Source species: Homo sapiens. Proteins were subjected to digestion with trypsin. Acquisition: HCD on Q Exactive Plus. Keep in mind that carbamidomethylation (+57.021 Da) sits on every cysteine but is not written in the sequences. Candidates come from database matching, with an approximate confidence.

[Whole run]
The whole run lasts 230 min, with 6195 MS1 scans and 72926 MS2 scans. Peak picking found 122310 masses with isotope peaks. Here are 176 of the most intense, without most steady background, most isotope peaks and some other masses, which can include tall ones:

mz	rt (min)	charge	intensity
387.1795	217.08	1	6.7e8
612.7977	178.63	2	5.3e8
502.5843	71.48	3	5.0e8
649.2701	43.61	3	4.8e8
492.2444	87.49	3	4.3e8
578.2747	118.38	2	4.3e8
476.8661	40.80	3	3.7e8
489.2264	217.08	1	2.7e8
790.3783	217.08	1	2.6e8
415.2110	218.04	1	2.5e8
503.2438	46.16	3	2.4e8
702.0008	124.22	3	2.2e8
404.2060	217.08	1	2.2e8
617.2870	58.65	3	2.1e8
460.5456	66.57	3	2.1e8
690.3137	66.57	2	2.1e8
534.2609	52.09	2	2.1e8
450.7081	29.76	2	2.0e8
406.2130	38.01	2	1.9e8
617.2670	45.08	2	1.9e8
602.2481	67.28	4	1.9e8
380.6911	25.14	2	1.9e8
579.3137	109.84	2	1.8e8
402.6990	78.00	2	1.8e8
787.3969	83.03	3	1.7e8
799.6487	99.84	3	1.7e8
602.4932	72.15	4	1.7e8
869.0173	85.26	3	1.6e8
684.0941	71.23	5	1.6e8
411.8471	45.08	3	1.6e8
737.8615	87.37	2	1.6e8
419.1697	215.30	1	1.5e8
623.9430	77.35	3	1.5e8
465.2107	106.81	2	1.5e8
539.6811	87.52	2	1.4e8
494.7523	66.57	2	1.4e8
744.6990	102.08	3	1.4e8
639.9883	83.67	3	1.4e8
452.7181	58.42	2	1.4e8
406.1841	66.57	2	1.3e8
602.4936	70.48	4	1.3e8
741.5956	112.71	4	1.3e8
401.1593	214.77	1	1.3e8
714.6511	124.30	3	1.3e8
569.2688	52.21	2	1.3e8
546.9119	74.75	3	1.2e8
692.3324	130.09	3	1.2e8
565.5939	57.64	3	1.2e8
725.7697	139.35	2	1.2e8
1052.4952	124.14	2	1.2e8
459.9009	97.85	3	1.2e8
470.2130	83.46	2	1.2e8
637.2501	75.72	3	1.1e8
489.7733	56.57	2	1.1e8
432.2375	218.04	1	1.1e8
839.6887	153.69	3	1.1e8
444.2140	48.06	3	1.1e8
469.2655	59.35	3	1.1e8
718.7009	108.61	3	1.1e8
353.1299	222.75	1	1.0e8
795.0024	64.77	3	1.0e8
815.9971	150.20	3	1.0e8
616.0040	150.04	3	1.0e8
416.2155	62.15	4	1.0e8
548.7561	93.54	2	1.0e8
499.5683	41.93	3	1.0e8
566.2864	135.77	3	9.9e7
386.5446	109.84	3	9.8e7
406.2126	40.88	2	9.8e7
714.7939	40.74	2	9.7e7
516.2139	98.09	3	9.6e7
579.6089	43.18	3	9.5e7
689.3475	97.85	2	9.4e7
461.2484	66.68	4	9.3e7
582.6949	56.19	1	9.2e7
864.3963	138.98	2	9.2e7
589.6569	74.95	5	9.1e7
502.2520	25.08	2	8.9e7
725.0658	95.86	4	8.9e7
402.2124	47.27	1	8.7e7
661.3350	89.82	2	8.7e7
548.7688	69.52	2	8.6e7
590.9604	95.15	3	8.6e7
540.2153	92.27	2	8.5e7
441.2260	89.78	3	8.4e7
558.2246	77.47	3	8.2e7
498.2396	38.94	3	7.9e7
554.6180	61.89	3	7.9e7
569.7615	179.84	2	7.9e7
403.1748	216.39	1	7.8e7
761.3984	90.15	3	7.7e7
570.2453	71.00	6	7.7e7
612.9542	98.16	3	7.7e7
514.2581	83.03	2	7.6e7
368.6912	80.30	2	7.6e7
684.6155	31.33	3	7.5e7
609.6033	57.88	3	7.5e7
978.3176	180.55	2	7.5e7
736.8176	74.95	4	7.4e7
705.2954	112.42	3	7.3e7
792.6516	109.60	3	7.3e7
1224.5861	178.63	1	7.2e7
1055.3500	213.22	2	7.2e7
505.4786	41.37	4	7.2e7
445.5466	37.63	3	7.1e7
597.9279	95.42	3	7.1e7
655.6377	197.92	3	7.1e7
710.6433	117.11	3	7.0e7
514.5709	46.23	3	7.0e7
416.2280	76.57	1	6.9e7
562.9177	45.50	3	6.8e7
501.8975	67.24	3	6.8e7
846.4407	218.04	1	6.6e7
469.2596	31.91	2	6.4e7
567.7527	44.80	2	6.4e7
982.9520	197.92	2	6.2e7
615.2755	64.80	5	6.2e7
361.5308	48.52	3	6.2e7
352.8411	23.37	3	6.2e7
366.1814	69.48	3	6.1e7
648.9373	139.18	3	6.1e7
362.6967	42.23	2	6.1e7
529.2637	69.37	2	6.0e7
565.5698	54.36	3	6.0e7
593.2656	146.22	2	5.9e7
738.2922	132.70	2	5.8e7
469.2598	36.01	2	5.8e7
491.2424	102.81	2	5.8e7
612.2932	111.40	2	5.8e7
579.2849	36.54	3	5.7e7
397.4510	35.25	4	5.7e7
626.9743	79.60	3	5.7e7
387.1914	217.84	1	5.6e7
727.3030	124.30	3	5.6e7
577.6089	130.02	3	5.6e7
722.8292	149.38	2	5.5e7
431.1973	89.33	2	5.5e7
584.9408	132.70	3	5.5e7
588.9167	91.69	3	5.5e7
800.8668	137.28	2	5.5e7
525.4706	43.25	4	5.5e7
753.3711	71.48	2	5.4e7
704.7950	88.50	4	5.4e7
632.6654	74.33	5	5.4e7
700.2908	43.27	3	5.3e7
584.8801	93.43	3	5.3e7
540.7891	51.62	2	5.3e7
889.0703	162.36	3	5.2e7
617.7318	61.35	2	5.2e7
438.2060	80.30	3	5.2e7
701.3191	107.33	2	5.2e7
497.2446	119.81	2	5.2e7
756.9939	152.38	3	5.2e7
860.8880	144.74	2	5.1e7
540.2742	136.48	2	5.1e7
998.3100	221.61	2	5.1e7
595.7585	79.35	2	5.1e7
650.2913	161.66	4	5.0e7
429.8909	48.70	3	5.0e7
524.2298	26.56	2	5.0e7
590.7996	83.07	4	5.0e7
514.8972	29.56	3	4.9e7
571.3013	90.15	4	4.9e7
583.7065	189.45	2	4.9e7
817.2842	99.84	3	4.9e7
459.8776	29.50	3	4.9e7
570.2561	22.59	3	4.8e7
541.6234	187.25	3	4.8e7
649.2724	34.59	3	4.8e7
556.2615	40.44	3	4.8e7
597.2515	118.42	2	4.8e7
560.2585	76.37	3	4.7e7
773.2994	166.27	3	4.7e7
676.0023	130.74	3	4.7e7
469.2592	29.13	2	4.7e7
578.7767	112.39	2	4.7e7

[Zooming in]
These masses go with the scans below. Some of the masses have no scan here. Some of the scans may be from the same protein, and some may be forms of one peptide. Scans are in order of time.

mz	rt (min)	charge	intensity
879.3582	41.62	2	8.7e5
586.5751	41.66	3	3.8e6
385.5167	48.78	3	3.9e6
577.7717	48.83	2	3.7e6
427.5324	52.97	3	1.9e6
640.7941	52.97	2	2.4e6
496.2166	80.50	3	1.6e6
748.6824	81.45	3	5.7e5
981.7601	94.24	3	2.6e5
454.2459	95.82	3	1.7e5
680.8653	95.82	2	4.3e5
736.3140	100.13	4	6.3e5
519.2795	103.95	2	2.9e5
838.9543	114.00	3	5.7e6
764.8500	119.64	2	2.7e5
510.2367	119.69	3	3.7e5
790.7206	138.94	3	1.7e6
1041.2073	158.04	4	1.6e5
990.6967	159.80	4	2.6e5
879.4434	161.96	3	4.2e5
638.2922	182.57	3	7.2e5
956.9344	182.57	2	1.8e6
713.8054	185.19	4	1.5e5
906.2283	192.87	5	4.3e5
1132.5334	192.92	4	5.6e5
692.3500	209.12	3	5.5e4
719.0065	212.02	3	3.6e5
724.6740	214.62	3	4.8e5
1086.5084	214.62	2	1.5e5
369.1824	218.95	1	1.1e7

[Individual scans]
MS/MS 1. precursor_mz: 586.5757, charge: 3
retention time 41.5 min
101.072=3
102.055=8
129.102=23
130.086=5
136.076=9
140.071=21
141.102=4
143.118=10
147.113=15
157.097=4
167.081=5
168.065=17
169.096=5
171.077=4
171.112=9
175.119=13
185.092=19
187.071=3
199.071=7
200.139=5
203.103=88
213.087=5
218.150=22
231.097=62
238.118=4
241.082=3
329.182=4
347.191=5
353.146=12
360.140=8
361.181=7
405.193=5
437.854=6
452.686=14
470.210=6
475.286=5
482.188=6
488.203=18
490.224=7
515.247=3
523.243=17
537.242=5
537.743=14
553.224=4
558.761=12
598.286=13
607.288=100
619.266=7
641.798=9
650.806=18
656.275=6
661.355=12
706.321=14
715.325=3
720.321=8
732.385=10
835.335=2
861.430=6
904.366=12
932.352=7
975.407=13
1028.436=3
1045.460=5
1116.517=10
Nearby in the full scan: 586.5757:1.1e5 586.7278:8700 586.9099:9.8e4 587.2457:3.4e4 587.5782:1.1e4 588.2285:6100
Best match: TEESPAS[Phospho]DEAGEKEAK (confidence 99%)
Labelled peaks:
immonium E 102.06
y1-H2O 129.10
y1-NH3 130.09
int. PA-CO 141.10
y1 147.11
int. SP-CO 157.10
int. SP-H2O 167.08
int. PA 169.10
int. SP 185.09
int. GE 187.07
y2-H2O 200.14
a2 203.10
b2-H2O 213.09
y2 218.15
b2 231.10
y3-H2O 329.18
y3 347.19
b3 360.14
y4 475.29
y10-H3PO4^2 523.24
y11-H3PO4^2 558.76
y12-H3PO4^2 607.29
y13-H3PO4^2 650.81
y12^2 656.28
y6 661.36
y14-H3PO4^2 715.33
y7 732.39
y8 861.43
y11-H3PO4 1116.52

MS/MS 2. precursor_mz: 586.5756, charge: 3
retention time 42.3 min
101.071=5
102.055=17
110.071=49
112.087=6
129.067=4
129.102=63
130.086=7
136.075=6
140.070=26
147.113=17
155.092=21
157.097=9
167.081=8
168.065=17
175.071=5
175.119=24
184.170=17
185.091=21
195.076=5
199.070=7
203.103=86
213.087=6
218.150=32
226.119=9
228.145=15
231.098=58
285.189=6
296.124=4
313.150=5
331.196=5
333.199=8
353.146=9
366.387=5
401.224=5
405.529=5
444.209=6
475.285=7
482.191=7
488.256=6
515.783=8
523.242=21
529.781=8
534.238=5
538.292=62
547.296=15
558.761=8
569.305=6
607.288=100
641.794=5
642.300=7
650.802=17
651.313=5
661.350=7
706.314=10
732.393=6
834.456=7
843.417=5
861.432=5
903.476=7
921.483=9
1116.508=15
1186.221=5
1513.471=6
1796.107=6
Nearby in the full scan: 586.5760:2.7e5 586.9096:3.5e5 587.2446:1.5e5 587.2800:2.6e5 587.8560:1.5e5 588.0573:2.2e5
Same precursor as scan 1. The peaks in common include that scan's b2, y1, y2, y4, y6, y7 and y8.
Best match: TEESPAS[Phospho]DEAGEKEAK (confidence 99%)
Labelled peaks:
int. AG-CO 101.07
immonium E 102.06
int. AG 129.07
y1-H2O 129.10
y1-NH3 130.09
y1 147.11
int. SP-CO 157.10
int. SP-H2O 167.08
int. SP 185.09
a2 203.10
b2-H2O 213.09
y2 218.15
b2 231.10
int. GEKE 444.21
y4 475.29
y10-H3PO4^2 523.24
y11-H3PO4^2 558.76
y12-H3PO4^2 607.29
y13-H3PO4^2 650.80
y6 661.35
y7 732.39
y8-H2O 843.42
y8 861.43
y11-H3PO4 1116.51

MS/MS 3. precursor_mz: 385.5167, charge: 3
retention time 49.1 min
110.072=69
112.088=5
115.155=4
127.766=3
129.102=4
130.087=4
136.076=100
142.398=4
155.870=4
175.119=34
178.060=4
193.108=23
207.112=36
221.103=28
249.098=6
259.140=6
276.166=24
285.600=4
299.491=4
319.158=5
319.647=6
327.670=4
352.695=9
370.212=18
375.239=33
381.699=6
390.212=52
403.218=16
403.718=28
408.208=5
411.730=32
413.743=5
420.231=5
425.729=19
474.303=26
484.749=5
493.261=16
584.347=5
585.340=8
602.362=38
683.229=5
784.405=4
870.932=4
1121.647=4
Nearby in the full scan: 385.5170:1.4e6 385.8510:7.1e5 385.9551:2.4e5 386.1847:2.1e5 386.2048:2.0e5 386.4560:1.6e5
Best match: AYT[Phospho]HQVVTR (confidence 98%)
Labelled peaks:
immonium H 110.07
immonium R-NH3 112.09
immonium Y 136.08
y1 175.12
a2 207.11
y2-NH3 259.14
y2 276.17
y6^2 370.21
y3 375.24
y7-H3PO4^2 411.73
y4 474.30
y8-H3PO4^2 493.26
y5-H2O 584.35
y5-NH3 585.34
y5 602.36

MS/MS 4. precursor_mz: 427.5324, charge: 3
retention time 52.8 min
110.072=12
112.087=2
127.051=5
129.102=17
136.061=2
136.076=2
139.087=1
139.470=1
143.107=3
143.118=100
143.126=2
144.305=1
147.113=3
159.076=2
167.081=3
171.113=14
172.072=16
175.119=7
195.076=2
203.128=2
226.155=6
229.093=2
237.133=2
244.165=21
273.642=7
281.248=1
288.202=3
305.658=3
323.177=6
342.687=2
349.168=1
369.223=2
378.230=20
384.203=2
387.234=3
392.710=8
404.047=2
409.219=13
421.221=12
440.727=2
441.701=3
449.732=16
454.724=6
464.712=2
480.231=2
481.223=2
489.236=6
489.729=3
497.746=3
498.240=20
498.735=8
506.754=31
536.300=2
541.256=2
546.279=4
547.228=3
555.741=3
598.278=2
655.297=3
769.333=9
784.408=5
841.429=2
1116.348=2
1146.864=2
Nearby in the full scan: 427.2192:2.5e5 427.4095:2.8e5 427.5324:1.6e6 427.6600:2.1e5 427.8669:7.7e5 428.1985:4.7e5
Best match: GINGGPSRMS[Phospho]PK (confidence 90%) or GINGGPS[Phospho]RMSPK (confidence 10%)
Labelled peaks (best match):
immonium R-NH3 112.09
y1-H2O 129.10
a2 143.12
y1 147.11
b2 171.11
int. NG 172.07
y2-H2O 226.16
int. NGG 229.09
y2 244.17
y7-H3PO4^2 392.71
y8-H3PO4^2 421.22
y7^2 441.70
y9-H3PO4^2 449.73
y10-H3PO4^2 506.75
y10-NH3^2 547.23
y10^2 555.74
y7-H3PO4 784.41
y8-H3PO4 841.43

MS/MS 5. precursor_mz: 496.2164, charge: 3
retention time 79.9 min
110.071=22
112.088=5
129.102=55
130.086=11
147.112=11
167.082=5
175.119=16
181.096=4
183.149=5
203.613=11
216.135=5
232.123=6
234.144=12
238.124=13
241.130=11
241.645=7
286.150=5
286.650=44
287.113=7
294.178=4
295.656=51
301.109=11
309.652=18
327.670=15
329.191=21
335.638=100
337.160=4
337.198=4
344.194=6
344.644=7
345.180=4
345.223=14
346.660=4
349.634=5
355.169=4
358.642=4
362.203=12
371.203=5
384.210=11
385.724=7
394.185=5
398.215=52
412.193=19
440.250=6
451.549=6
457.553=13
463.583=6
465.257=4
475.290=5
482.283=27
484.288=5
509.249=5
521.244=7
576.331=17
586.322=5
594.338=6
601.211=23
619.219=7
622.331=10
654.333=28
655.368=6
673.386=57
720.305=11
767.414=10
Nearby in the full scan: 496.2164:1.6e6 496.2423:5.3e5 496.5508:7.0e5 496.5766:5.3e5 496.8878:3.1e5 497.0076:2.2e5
Best match: ERS[Phospho]PS[Phospho]PPTIQSK (confidence 99%)
Labelled peaks:
immonium R-NH3 112.09
y1-H2O 129.10
y1-NH3 130.09
y1 147.11
y2-H2O 216.14
y2 234.14
b2 286.15
y6^2 337.20
y3-H2O 344.19
y3-NH3 345.18
b3-H3PO4 355.17
b6-H3PO4^2 358.64
y3 362.20
y7^2 385.72
y4 475.29
y5 576.33
b5-H3PO4 619.22
y6 673.39

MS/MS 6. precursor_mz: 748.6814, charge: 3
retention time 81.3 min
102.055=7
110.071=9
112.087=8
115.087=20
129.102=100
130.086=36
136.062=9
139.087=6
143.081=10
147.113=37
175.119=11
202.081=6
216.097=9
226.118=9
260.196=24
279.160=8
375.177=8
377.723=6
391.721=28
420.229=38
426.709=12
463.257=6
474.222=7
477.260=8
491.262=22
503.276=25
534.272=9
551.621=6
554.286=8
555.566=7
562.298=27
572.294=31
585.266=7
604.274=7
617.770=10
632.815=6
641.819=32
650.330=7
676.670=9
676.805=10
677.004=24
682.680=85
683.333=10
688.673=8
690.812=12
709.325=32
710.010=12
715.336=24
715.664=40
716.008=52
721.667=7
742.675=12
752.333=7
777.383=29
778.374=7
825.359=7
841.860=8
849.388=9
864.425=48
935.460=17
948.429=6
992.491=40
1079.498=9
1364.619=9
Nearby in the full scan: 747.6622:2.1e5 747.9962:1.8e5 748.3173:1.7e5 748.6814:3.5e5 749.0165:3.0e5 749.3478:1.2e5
Best match: SMRKS[Phospho]PLGGGGGSGASSQAACLK (confidence 99%)
Labelled peaks:
immonium R-NH3 112.09
int. AA-CO 115.09
y1-H2O 129.10
y1-NH3 130.09
int. AA 143.08
y1 147.11
int. GGS 202.08
int. SQ 216.10
y2 260.20
b3 375.18
b7-H3PO4^2 391.72
y3 420.23
b10-H3PO4^2 477.26
y4 491.26
b4 503.28
b12-H3PO4^2 534.27
y5 562.30
b5-H3PO4 572.29
b13-H2O^2 617.77
b15-H3PO4^2 641.82
b15^2 690.81
prec-H3PO4^3 716.01
prec-H2O^3 742.68
y7 777.38
b18^2 841.86
y8 864.43
y9 935.46
y10 992.49
y11 1079.50
y16 1364.62

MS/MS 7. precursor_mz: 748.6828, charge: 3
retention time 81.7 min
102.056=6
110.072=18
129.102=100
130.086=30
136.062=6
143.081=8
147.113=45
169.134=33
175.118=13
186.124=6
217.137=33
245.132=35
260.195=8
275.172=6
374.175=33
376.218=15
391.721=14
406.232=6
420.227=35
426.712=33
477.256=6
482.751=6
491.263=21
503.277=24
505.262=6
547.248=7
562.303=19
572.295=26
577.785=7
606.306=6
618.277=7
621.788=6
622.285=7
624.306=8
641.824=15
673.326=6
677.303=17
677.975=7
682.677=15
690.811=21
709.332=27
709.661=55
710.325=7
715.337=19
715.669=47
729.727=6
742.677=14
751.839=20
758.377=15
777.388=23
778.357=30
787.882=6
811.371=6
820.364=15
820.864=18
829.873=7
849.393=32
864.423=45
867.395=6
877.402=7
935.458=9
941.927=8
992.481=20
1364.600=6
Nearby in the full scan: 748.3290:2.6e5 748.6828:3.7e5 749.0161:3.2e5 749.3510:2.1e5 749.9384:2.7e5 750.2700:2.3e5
The same precursor as scan 6 and at about the same time. The peaks in common include that scan's y3, y4, y5, y7, y8, y9, y10 and y16.
Best match: SMRKS[Phospho]PLGGGGGSGASSQAACLK (confidence 98%)
Labelled peaks:
y1-H2O 129.10
y1-NH3 130.09
y1 147.11
y2 260.20
b7-H3PO4^2 391.72
y3 420.23
b10-H3PO4^2 477.26
y4 491.26
b4 503.28
y5 562.30
b5-H3PO4 572.30
b13-H3PO4^2 577.79
b14-H3PO4^2 606.31
b15-H3PO4^2 641.82
y6-NH3 673.33
b15^2 690.81
prec-H2O^3 742.68
y7 777.39
y18^2 787.88
y8 864.42
b19^2 877.40
y9 935.46
y10 992.48
y16 1364.60

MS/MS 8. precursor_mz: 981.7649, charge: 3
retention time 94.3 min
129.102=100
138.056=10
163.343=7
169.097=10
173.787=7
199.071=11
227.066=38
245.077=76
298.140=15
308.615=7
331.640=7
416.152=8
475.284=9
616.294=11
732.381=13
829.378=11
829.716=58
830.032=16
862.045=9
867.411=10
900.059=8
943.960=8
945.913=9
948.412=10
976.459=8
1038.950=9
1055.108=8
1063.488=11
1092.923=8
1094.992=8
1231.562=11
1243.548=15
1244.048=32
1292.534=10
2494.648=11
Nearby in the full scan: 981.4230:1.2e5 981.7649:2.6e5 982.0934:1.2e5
Best match: EDLPAENGETKTEES[Phospho]PASDEAGEKEAK isolated at M+2 (confidence 75%) or EDLPAENGETKT[Phospho]EESPASDEAGEKEAK isolated at M+2 (confidence 5%) or EDLPAENGET[Phospho]KTEESPASDEAGEKEAK isolated at M+2 (confidence 5%)
Labelled peaks (best match):
y1-H2O 129.10
int. PA 169.10
b2-H2O 227.07
b2 245.08
int. PAE 298.14
y4 475.28
y12^2 616.29
y7 732.38
prec-H3PO4^3 948.41
y9 976.46
y10 1063.49
y21-H3PO4^2 1094.99
y12 1231.56
y24-H3PO4^2 1243.55
y23^2 1244.05
y24^2 1292.53

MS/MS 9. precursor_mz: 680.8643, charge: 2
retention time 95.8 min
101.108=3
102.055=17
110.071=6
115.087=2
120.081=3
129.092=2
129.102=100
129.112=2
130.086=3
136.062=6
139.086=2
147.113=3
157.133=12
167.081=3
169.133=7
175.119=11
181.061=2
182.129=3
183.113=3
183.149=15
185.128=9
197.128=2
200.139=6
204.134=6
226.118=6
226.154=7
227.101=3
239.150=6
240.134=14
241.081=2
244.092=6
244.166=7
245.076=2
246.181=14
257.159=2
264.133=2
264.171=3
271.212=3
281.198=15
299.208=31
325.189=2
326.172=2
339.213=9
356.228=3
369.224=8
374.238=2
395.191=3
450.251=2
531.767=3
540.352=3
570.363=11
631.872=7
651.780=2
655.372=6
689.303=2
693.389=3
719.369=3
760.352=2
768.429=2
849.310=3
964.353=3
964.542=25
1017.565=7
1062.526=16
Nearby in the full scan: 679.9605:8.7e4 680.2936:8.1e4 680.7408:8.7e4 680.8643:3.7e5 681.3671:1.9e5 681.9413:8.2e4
Best match: KAVPVES[Phospho]PVQKV (confidence 99%)
Labelled peaks:
a1 101.11
immonium E 102.06
b2-H2O 182.13
b2-NH3 183.11
b2 200.14
y2 246.18
a3 271.21
b3-H2O 281.20
b3 299.21
int. PVQ 325.19
int. PVE 326.17
y3-H2O 356.23
y3 374.24
y9^2 531.77
y5 570.36
prec-H3PO4^2 631.87
b7-H3PO4 693.39
y7-H3PO4 768.43
y9-H3PO4 964.54
b10-H3PO4 1017.57
y9 1062.53

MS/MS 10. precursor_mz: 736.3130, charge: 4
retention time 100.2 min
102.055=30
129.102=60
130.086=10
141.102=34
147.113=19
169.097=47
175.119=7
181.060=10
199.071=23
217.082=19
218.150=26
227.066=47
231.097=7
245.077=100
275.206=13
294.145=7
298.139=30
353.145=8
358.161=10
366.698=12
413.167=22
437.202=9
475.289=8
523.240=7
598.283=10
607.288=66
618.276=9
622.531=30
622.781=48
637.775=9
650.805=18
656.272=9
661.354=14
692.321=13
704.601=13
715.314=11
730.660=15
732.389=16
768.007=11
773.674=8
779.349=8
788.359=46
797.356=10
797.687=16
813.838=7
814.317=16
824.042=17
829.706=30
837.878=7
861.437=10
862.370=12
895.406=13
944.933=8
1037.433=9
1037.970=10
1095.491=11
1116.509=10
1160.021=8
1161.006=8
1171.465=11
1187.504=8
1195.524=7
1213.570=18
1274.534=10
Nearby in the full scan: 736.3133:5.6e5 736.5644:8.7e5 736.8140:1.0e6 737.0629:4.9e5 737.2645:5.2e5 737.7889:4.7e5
Relative to scan 1, this peptide measures about 1184.52 Da heavier. Shared peaks include that scan's y1, y2, y4, y6, y7, y8 and y12^2.
Best match: EDLPAEN[Deamidated]GETKTEESPAS[Phospho]DEAGEKEAK (confidence 90%)
Labelled peaks:
a1 102.06
y1-H2O 129.10
y1-NH3 130.09
int. PA-CO 141.10
y1 147.11
int. PA 169.10
a2 217.08
y2 218.15
b2-H2O 227.07
int. ET 231.10
b2 245.08
int. PAE 298.14
b3 358.16
y7^2 366.70
int. PAEN[Deamidated] 413.17
b4-H2O 437.20
y4 475.29
y10-H3PO4^2 523.24
y12-H3PO4^2 607.29
y13-H3PO4^2 650.81
y12^2 656.27
y6 661.35
y7 732.39
y8 861.44
y24^3 862.37
y18-H3PO4^2 944.93
y20-H3PO4^2 1037.97
y21-H3PO4^2 1095.49
y11-H3PO4 1116.51
y22-H3PO4^2 1160.02
y23-H3PO4^2 1195.52
y12-H3PO4 1213.57

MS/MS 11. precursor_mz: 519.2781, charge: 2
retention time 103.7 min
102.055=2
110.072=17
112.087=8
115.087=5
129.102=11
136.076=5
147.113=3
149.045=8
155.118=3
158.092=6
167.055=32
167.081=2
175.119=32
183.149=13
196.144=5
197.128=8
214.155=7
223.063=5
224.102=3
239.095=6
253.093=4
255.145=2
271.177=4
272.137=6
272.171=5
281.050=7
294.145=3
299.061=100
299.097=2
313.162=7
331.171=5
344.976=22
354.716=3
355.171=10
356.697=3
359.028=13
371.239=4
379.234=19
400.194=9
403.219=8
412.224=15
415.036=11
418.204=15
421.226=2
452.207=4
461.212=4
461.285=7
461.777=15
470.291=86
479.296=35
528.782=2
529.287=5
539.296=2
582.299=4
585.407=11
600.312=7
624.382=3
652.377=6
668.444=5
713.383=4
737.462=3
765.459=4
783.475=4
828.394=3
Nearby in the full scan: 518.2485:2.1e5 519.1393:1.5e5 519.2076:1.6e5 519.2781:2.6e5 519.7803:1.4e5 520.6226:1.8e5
Best match: RDT[Phospho]ALLLR (confidence 99%)
Labelled peaks:
immonium R-NH3 112.09
y1-NH3 158.09
y1 175.12
y2-NH3 271.18
b2 272.14
b3-H3PO4 355.17
prec-H3PO4^2 470.29
b5-H3PO4 539.30
y5 585.41
b6-H3PO4 652.38
y6-H3PO4 668.44
b7-H3PO4 765.46
y7-H3PO4 783.48

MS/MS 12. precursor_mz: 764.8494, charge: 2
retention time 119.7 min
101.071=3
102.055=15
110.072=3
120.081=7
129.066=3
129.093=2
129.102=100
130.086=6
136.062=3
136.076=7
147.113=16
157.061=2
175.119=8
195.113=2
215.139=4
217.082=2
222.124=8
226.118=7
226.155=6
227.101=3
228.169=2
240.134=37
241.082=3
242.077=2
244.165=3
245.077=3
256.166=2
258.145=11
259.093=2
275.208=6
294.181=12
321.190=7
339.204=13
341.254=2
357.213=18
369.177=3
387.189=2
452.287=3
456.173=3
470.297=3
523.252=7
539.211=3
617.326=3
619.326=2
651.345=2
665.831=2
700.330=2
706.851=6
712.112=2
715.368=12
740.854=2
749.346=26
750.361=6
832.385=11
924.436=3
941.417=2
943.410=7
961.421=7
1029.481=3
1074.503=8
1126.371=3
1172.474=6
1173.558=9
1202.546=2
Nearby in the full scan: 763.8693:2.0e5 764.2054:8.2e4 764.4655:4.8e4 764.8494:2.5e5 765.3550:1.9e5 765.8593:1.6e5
Best match: EKVIET[Phospho]PENDFK (confidence 99%)
Labelled peaks:
a1 102.06
immonium F 120.08
y1-H2O 129.10
y1-NH3 130.09
y1 147.11
int. PE 227.10
int. KV 228.17
b2-H2O 240.13
b2 258.15
y2 294.18
b3-H2O 339.20
int. KVI 341.25
b3 357.21
b4-H2O 452.29
int. PEND 456.17
b4 470.30
y4 523.25
y11-H3PO4^2 651.35
y11^2 700.33
y6 749.35
y7-H3PO4 832.39
y8-H3PO4 961.42
y9-H3PO4 1074.50

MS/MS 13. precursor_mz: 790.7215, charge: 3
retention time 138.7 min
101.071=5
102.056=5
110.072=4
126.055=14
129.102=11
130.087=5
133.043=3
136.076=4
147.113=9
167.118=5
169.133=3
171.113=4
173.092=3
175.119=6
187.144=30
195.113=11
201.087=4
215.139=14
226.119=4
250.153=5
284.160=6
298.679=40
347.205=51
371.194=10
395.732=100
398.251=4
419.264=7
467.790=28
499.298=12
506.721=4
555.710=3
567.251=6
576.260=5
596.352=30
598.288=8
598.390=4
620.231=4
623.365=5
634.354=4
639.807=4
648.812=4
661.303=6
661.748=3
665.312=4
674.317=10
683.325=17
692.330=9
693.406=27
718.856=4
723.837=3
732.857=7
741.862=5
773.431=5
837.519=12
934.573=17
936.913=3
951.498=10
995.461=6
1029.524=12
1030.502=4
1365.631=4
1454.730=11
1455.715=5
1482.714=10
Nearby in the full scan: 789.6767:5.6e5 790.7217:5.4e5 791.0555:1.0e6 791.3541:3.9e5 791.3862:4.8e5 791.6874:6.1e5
Best match: TLSS[Phospho]PSNRPSGETSVPPPPAVGR (confidence 60%) or TLS[Phospho]SPSNRPSGETSVPPPPAVGR (confidence 30%)
Labelled peaks (best match):
immonium E 102.06
int. PP-CO 167.12
int. AV 171.11
y1 175.12
a2 187.14
int. PP 195.11
b2 215.14
y5^2 250.15
b3-H2O 284.16
y6^2 298.68
y7^2 347.21
b4-H3PO4 371.19
y8^2 395.73
y5 499.30
y6 596.35
b12-H3PO4^2 598.29
b13-H3PO4^2 648.81
b14-H3PO4^2 692.33
y7 693.41
b15-H3PO4^2 741.86
y8-NH3 773.43
y19^2 951.50
y21-H3PO4^2 1029.52
b15-H3PO4 1482.71

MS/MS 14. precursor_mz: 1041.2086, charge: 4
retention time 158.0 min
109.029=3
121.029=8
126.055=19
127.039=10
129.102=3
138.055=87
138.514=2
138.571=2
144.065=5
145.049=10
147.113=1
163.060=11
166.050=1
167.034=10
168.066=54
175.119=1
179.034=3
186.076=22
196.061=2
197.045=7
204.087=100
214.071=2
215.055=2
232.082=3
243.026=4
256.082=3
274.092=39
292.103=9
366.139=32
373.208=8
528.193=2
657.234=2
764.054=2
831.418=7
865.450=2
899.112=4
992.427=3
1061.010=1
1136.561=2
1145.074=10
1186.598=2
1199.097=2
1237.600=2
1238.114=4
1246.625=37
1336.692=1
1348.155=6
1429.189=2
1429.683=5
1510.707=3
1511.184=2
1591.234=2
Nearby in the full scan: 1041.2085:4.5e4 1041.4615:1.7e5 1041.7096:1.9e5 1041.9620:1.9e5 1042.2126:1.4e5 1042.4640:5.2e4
Best match: IFDKN[Glycan:HexNAc3Hex6NeuAc1]STFGSVEVHNLQPEK (confidence 90%)
Labelled peaks:
y1-H2O 129.10
ox HexNAc fragment 138.06
ox HexNAc fragment 144.07
y1 147.11
ox HexNAc-2H2O 168.07
ox HexNAc-H2O 186.08
ox HexNAc 204.09
ox NeuAc-H2O 274.09
ox NeuAc 292.10
ox HexHexNAc 366.14
y3 373.21
ox Hex2HexNAc 528.19
ox HexHexNAcNeuAc 657.23
Y1^3 831.42
y7 865.45
Y2^3 899.11
Y0^2 1145.07
Y1^2 1246.63
y12 1336.69
Y2^2 1348.16
Y3^2 1429.19
Y3^2 iso1 1429.68
Y5^2 1591.23

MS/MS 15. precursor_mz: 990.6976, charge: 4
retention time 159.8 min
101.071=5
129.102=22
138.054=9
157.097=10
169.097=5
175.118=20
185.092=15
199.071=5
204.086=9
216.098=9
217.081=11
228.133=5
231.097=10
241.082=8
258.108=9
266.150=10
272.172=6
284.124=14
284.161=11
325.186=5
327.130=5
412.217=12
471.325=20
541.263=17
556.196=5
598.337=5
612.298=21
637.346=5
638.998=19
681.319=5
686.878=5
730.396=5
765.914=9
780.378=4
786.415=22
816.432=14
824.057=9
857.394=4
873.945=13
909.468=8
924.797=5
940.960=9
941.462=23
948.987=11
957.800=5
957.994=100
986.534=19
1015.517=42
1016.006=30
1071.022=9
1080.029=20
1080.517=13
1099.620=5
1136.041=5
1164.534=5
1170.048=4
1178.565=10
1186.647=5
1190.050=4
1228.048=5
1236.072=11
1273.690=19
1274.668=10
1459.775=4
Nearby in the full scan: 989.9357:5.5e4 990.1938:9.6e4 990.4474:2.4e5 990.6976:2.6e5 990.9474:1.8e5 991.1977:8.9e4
Best match: SPVQEASSATDTDTNS[Phospho]QEDPADTASVSSLSLSTGHTKR isolated at M+2 (confidence 65%) or SPVQEASSATDTDT[Phospho]NSQEDPADTASVSSLSLSTGHTKR isolated at M+2 (confidence 10%) or SPVQEASSATDT[Phospho]DTNSQEDPADTASVSSLSLSTGHTKR isolated at M+2 (confidence 10%) or SPVQEASSAT[Phospho]DTDTNSQEDPADTASVSSLSLSTGHTKR isolated at M+2 (confidence 5%)
Labelled peaks (best match):
immonium Q 101.07
a2 157.10
int. PA 169.10
y1 175.12
b2 185.09
int. TD-H2O 199.07
int. TN 216.10
int. TD 217.08
int. VQ 228.13
int. QE 258.11
b3-H2O 266.15
int. DPA 284.12
b3 284.16
int. PVQ 325.19
b4 412.22
b5 541.26
y5 598.34
b6 612.30
y12^2 637.35
y19^3 639.00
b7-H2O 681.32
y13^2 686.88
y14^2 730.40
y15^2 765.91
y7 786.42
y16^2 816.43
b9 857.39
y17^2 873.95
y18^2 909.47
y19-H2O^2 948.99
y19^2 957.99
y9 986.53
y20^2 1015.52
y21-H2O^2 1071.02
y21^2 1080.03
y10 1099.62
y23-H3PO4^2 1178.57
y11 1186.65
y12 1273.69
y14 1459.78

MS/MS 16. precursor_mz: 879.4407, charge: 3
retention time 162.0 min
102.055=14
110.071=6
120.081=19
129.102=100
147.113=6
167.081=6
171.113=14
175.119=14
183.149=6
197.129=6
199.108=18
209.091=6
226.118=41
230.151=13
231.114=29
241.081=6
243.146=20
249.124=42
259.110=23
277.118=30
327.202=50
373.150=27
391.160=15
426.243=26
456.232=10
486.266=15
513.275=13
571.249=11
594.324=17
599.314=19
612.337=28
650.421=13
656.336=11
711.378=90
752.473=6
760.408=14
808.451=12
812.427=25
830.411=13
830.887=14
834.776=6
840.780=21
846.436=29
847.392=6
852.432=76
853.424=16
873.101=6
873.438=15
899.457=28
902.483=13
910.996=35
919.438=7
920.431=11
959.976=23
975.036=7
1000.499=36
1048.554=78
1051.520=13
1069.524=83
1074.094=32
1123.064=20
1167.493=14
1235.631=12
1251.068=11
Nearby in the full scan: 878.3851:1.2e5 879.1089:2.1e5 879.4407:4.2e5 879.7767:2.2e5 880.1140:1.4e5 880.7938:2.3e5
Best match: EFNPTKPLLSVNKS[Phospho]TSTPTSPGPR isolated at M+1 (confidence 90%) or EFNPTKPLLSVNKST[Phospho]STPTSPGPR isolated at M+1 (confidence 5%)
Labelled peaks (best match):
a1 102.06
immonium F 120.08
int. PT-CO 171.11
y1 175.12
int. PT 199.11
int. TK 230.15
int. NK 243.15
a2 249.12
b2-H2O 259.11
b2 277.12
int. PTK 327.20
b3-H2O 373.15
b3 391.16
y4 426.24
y5 513.28
b5-H2O 571.25
y12-H3PO4^2 599.31
int. PTKPLL 650.42
y13-H3PO4^2 656.34
y7 711.38
y8 812.43
prec-H3PO4^3 846.44
prec-H2O^3 873.10
prec-NH3^3 873.44
y9 899.46
y18-H3PO4^2 911.00
y18^2 959.98
y19-H3PO4^2 975.04
y10 1000.50
y11-H3PO4 1069.52
y21-H3PO4^2 1074.09
y21^2 1123.06
y11 1167.49

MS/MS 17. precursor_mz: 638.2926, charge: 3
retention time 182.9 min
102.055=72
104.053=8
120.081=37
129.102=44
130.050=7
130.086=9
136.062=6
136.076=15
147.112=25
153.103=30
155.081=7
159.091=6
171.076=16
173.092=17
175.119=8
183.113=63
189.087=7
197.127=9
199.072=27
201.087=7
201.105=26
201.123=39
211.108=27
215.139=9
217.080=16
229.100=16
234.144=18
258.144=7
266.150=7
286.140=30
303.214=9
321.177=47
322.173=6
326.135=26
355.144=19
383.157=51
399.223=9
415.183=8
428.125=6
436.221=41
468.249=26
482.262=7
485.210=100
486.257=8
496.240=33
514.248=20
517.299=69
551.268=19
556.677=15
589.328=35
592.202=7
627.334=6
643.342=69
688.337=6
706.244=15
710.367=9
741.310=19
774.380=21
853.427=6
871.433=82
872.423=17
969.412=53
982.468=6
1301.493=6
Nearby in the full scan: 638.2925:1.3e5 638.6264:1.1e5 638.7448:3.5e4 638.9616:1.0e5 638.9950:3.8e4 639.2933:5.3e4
Best match: EVDGLLTSEPMGS[Phospho]PVSSK (confidence 99%)
Labelled peaks:
a1 102.06
immonium M 104.05
y1-H2O 129.10
y1-NH3 130.09
y1 147.11
int. TS-H2O 171.08
int. TS 189.09
int. PV 197.13
int. SE-H2O 199.07
int. PM-CO 201.11
a2 201.12
b2-H2O 211.11
int. LT 215.14
int. SE 217.08
int. PM 229.10
y2 234.14
int. DGL 286.14
y3 321.18
y7-H3PO4^2 322.17
b3-H2O 326.14
b4-H2O 383.16
int. DGLL 399.22
int. TSEP 415.18
y9-H3PO4^2 436.22
y9^2 485.21
a5 486.26
b5-H2O 496.24
b5 514.25
y5 517.30
b6 627.33
y7-H3PO4 643.34
b7-H2O 710.37
y7 741.31
y8-H3PO4 774.38
y9-H3PO4 871.43
y9 969.41

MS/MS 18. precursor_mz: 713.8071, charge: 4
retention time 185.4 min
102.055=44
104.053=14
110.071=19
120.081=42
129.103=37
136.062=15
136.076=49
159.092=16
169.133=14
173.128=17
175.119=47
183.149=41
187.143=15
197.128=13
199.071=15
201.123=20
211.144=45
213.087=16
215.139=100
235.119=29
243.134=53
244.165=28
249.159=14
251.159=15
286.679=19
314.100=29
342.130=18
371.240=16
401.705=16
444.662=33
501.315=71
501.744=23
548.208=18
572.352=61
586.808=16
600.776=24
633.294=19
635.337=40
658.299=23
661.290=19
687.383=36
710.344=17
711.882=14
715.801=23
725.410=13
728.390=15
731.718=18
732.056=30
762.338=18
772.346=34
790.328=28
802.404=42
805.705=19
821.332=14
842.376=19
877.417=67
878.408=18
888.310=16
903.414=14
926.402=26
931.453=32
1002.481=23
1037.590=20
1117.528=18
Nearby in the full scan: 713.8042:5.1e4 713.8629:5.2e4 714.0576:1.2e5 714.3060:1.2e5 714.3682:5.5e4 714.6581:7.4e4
Best match: IEDS[Phospho]EPHIPLIDDT[Phospho]DAEDDAPTKR (confidence 99%)
Labelled peaks:
immonium E 102.06
immonium H 110.07
y1 175.12
int. IP-CO 183.15
int. IP 211.14
a2 215.14
int. PH 235.12
b2 243.13
y4^2 251.16
y5^2 286.68
y7^2 401.71
b7^2 444.66
y4 501.32
y9^2 501.74
y5 572.35
y11-H3PO4^2 600.78
y12-H3PO4^2 658.30
y6 687.38
y13-H3PO4^2 715.80
y14-H3PO4^2 772.35
b7-H3PO4 790.33
y7 802.40
y14^2 821.33
y16-H3PO4^2 877.42
b7 888.31
b8-H3PO4 903.41
y16^2 926.40
y8 931.45
y9 1002.48
y10 1117.53

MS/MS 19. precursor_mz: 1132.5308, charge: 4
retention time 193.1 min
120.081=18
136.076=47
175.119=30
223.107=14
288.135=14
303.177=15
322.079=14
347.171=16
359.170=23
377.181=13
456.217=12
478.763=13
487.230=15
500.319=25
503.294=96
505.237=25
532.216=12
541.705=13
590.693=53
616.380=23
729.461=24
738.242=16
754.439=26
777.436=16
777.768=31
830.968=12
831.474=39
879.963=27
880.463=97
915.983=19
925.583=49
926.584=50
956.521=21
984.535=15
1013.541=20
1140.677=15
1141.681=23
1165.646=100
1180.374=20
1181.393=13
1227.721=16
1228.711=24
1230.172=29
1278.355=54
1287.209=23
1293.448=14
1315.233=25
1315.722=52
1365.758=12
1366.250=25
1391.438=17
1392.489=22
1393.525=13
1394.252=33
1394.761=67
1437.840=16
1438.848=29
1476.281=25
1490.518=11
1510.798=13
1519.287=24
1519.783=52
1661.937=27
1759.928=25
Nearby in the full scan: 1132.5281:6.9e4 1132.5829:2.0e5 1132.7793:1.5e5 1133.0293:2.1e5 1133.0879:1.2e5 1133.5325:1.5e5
Best match: [Acetyl]-AARDS[Phospho]DS[Phospho]EEDLVSYGTGLEPLEEGERPKKPIPLQDQTVR (confidence 90%)
Labelled peaks:
immonium Y 136.08
y1 175.12
b4 456.22
y8^2 478.76
y4 503.29
b10-H3PO4^2 590.69
b6 738.24
y20^3 777.44
y20^3 iso1 777.77
y8 956.52
y20^2 1165.65
b10-H3PO4 1180.37
y21^2 1230.17
b10 1278.36
b11-H3PO4 1293.45
y23^2 1315.23
y24^2 1365.76
y24^2 iso1 1366.25
b11 1391.44
y25^2 1394.25
y25^2 iso1 1394.76
b12 1490.52
y27-NH3^2 1510.80
y27^2 1519.29
y27^2 iso1 1519.78

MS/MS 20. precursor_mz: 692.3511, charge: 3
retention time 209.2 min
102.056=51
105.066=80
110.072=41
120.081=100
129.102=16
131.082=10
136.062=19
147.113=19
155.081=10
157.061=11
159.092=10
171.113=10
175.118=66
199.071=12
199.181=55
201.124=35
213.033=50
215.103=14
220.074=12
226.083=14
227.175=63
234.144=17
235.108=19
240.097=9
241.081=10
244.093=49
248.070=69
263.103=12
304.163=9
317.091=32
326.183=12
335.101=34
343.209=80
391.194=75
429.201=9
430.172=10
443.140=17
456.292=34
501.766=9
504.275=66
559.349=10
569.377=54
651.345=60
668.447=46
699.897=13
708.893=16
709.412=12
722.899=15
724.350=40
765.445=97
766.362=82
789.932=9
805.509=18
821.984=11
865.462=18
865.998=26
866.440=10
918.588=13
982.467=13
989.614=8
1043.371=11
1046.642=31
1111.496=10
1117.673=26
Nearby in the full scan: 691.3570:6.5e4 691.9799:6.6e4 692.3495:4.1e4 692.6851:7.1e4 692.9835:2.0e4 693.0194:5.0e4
Best match: SCSLLS[Phospho]TEAGALHVLLPAR (confidence 85%) or SCSLLST[Phospho]EAGALHVLLPAR (confidence 15%)
Labelled peaks (best match):
immonium E 102.06
immonium H 110.07
y1 175.12
a2 220.07
b2 248.07
b3-H2O 317.09
y3-NH3 326.18
b3 335.10
y3 343.21
b4-H2O 430.17
y4 456.29
y11^2 559.35
y5 569.38
y6 668.45
y14-H3PO4^2 708.89
y15-H3PO4^2 765.45
y7 805.51
y16-H3PO4^2 821.98
y8 918.59
y9 989.61
y10 1046.64
y11 1117.67

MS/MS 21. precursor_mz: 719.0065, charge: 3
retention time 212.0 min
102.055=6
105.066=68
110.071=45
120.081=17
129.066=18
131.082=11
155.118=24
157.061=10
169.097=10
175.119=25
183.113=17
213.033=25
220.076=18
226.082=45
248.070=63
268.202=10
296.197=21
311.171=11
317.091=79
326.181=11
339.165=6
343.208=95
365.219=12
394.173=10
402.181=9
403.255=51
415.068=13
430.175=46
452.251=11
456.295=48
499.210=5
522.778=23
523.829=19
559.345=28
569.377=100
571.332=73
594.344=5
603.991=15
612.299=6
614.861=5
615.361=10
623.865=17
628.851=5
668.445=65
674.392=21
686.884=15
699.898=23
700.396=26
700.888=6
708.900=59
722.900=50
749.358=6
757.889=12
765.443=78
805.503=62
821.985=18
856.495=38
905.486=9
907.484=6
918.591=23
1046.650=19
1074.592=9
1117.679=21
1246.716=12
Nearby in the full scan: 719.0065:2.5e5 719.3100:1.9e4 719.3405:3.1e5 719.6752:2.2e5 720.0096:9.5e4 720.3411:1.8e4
Compared with scan 20, this peptide measures about 79.97 Da heavier. Shared peaks include scan 20's y4, y5, y6, y7, y8, y10, y11 and y11^2. Shifted by that mass: that scan's b3 to 415.07.
Best match: SCS[Phospho]LLS[Phospho]TEAGALHVLLPAR (confidence 95%)
Labelled peaks:
immonium E 102.06
immonium H 110.07
int. AG 129.07
int. PA 169.10
y1 175.12
a2 220.08
b2 248.07
b3-H3PO4 317.09
y3-NH3 326.18
y3 343.21
int. S[Phospho]LL 394.17
y7^2 403.26
b3 415.07
b4-H3PO4 430.18
y4 456.30
y10^2 523.83
y11^2 559.35
y5 569.38
y12-H2O^2 614.86
y12^2 623.87
y6 668.45
y13^2 674.39
y14-H3PO4^2 708.90
y14^2 757.89
y15-H3PO4^2 765.44
y7 805.50
y16-H3PO4^2 821.99
y17-H3PO4^2 905.49
y8 918.59
y10 1046.65
y11 1117.68
y12 1246.72

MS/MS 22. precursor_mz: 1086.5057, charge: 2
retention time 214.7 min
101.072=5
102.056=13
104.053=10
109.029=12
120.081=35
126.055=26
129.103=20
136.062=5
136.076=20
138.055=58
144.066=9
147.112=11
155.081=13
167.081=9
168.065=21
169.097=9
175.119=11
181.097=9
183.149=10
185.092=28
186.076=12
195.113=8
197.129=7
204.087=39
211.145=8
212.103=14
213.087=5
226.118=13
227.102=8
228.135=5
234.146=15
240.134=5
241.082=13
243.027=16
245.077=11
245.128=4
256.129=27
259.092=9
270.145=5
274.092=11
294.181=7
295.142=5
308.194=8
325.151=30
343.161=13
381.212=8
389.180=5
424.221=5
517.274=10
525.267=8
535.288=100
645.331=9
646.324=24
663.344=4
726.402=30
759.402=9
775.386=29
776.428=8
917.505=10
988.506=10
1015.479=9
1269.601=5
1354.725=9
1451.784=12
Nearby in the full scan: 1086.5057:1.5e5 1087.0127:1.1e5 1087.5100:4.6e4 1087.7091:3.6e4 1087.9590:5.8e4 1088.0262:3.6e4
Best match: [Acetyl]-AAASVT[Phospho]PPGS[Phospho]LELLQPGFSK (confidence 98%)
Labelled peaks:
immonium Q 101.07
immonium E 102.06
immonium F 120.08
y1-H2O 129.10
y1 147.11
int. PG 155.08
b2-H2O 167.08
b2 185.09
int. PP 195.11
int. QP 226.12
a3 228.14
y2 234.15
b3 256.13
b4-H2O 325.15
b4 343.16
y3 381.21
int. PGFS 389.18
b5-H2O 424.22
y5-H2O 517.27
b6-H3PO4 525.27
y5 535.29
y6-H2O 645.33
y6-NH3 646.32
y6 663.34
y14-H3PO4^2 726.40
y7-NH3 759.40
y14^2 775.39
y7 776.43
y13-H3PO4 1354.73
y14-H3PO4 1451.78

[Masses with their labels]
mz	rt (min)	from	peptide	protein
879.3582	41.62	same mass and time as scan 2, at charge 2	TEESPAS[Phospho]DEAGEKEAK	HMGN1
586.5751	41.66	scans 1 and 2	TEESPAS[Phospho]DEAGEKEAK	HMGN1
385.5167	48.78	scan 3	AYT[Phospho]HQVVTR	CDK7
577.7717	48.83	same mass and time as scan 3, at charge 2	AYT[Phospho]HQVVTR	CDK7
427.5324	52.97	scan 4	GINGGPSRMS[Phospho]PK (site uncertain)	ATXN2L
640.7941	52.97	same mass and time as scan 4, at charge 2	GINGGPSRMS[Phospho]PK (site uncertain)	ATXN2L
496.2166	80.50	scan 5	ERS[Phospho]PS[Phospho]PPTIQSK	GSE1
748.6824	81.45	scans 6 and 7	SMRKS[Phospho]PLGGGGGSGASSQAACLK	MSL1
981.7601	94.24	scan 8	EDLPAENGETKTEES[Phospho]PASDEAGEKEAK isolated at M+2 (site uncertain)	HMGN1
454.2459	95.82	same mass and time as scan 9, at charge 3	KAVPVES[Phospho]PVQKV	SLC35B2
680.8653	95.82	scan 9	KAVPVES[Phospho]PVQKV	SLC35B2
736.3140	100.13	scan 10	EDLPAEN[Deamidated]GETKTEESPAS[Phospho]DEAGEKEAK	HMGN1
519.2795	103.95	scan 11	RDT[Phospho]ALLLR	LIPE
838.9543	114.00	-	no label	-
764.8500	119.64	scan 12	EKVIET[Phospho]PENDFK	NSRP1
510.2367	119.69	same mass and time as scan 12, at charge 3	EKVIET[Phospho]PENDFK	NSRP1
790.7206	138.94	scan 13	TLSS[Phospho]PSNRPSGETSVPPPPAVGR (site uncertain)	ATXN2L
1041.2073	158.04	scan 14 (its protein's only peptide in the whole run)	IFDKN[Glycan:HexNAc3Hex6NeuAc1]STFGSVEVHNLQPEK	CD38 (rests on one peptide)
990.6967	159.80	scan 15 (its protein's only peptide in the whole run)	SPVQEASSATDTDTNS[Phospho]QEDPADTASVSSLSLSTGHTKR isolated at M+2 (site uncertain)	FAM91A1 (rests on one peptide)
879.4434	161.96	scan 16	EFNPTKPLLSVNKS[Phospho]TSTPTSPGPR isolated at M+1 (site uncertain)	ATXN2L
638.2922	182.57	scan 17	EVDGLLTSEPMGS[Phospho]PVSSK	ATXN2L
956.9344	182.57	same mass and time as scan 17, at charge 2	EVDGLLTSEPMGS[Phospho]PVSSK	ATXN2L
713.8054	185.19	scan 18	IEDS[Phospho]EPHIPLIDDT[Phospho]DAEDDAPTKR	ATP2B1
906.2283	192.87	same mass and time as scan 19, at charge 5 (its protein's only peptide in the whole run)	[Acetyl]-AARDS[Phospho]DS[Phospho]EEDLVSYGTGLEPLEEGERPKKPIPLQDQTVR	GPATCH1 (rests on one peptide)
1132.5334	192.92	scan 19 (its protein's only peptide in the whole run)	[Acetyl]-AARDS[Phospho]DS[Phospho]EEDLVSYGTGLEPLEEGERPKKPIPLQDQTVR	GPATCH1 (rests on one peptide)
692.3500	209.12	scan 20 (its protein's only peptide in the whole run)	SCSLLS[Phospho]TEAGALHVLLPAR (site uncertain)	JAK3 (rests on one peptide)
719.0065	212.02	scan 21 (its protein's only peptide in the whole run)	SCS[Phospho]LLS[Phospho]TEAGALHVLLPAR	JAK3 (rests on one peptide)
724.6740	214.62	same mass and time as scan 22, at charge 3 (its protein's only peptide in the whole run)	[Acetyl]-AAASVT[Phospho]PPGS[Phospho]LELLQPGFSK	TRAF2 (rests on one peptide)
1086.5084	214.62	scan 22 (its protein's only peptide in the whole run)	[Acetyl]-AAASVT[Phospho]PPGS[Phospho]LELLQPGFSK	TRAF2 (rests on one peptide)
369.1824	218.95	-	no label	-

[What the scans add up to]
- Scans 1, 2, 8 and 10: 2 peptides of Non-histone chromosomal protein HMG-14 (HMGN1, P05114). These scans cover residues 72-98 of its 100 residues.
- Scans 4, 13, 16 and 17: 4 peptides of Ataxin-2-like protein (ATXN2L, Q8WWM7). These scans cover residues 400-411, 421-443, 582-599 and 665-688 of its 1075 residues.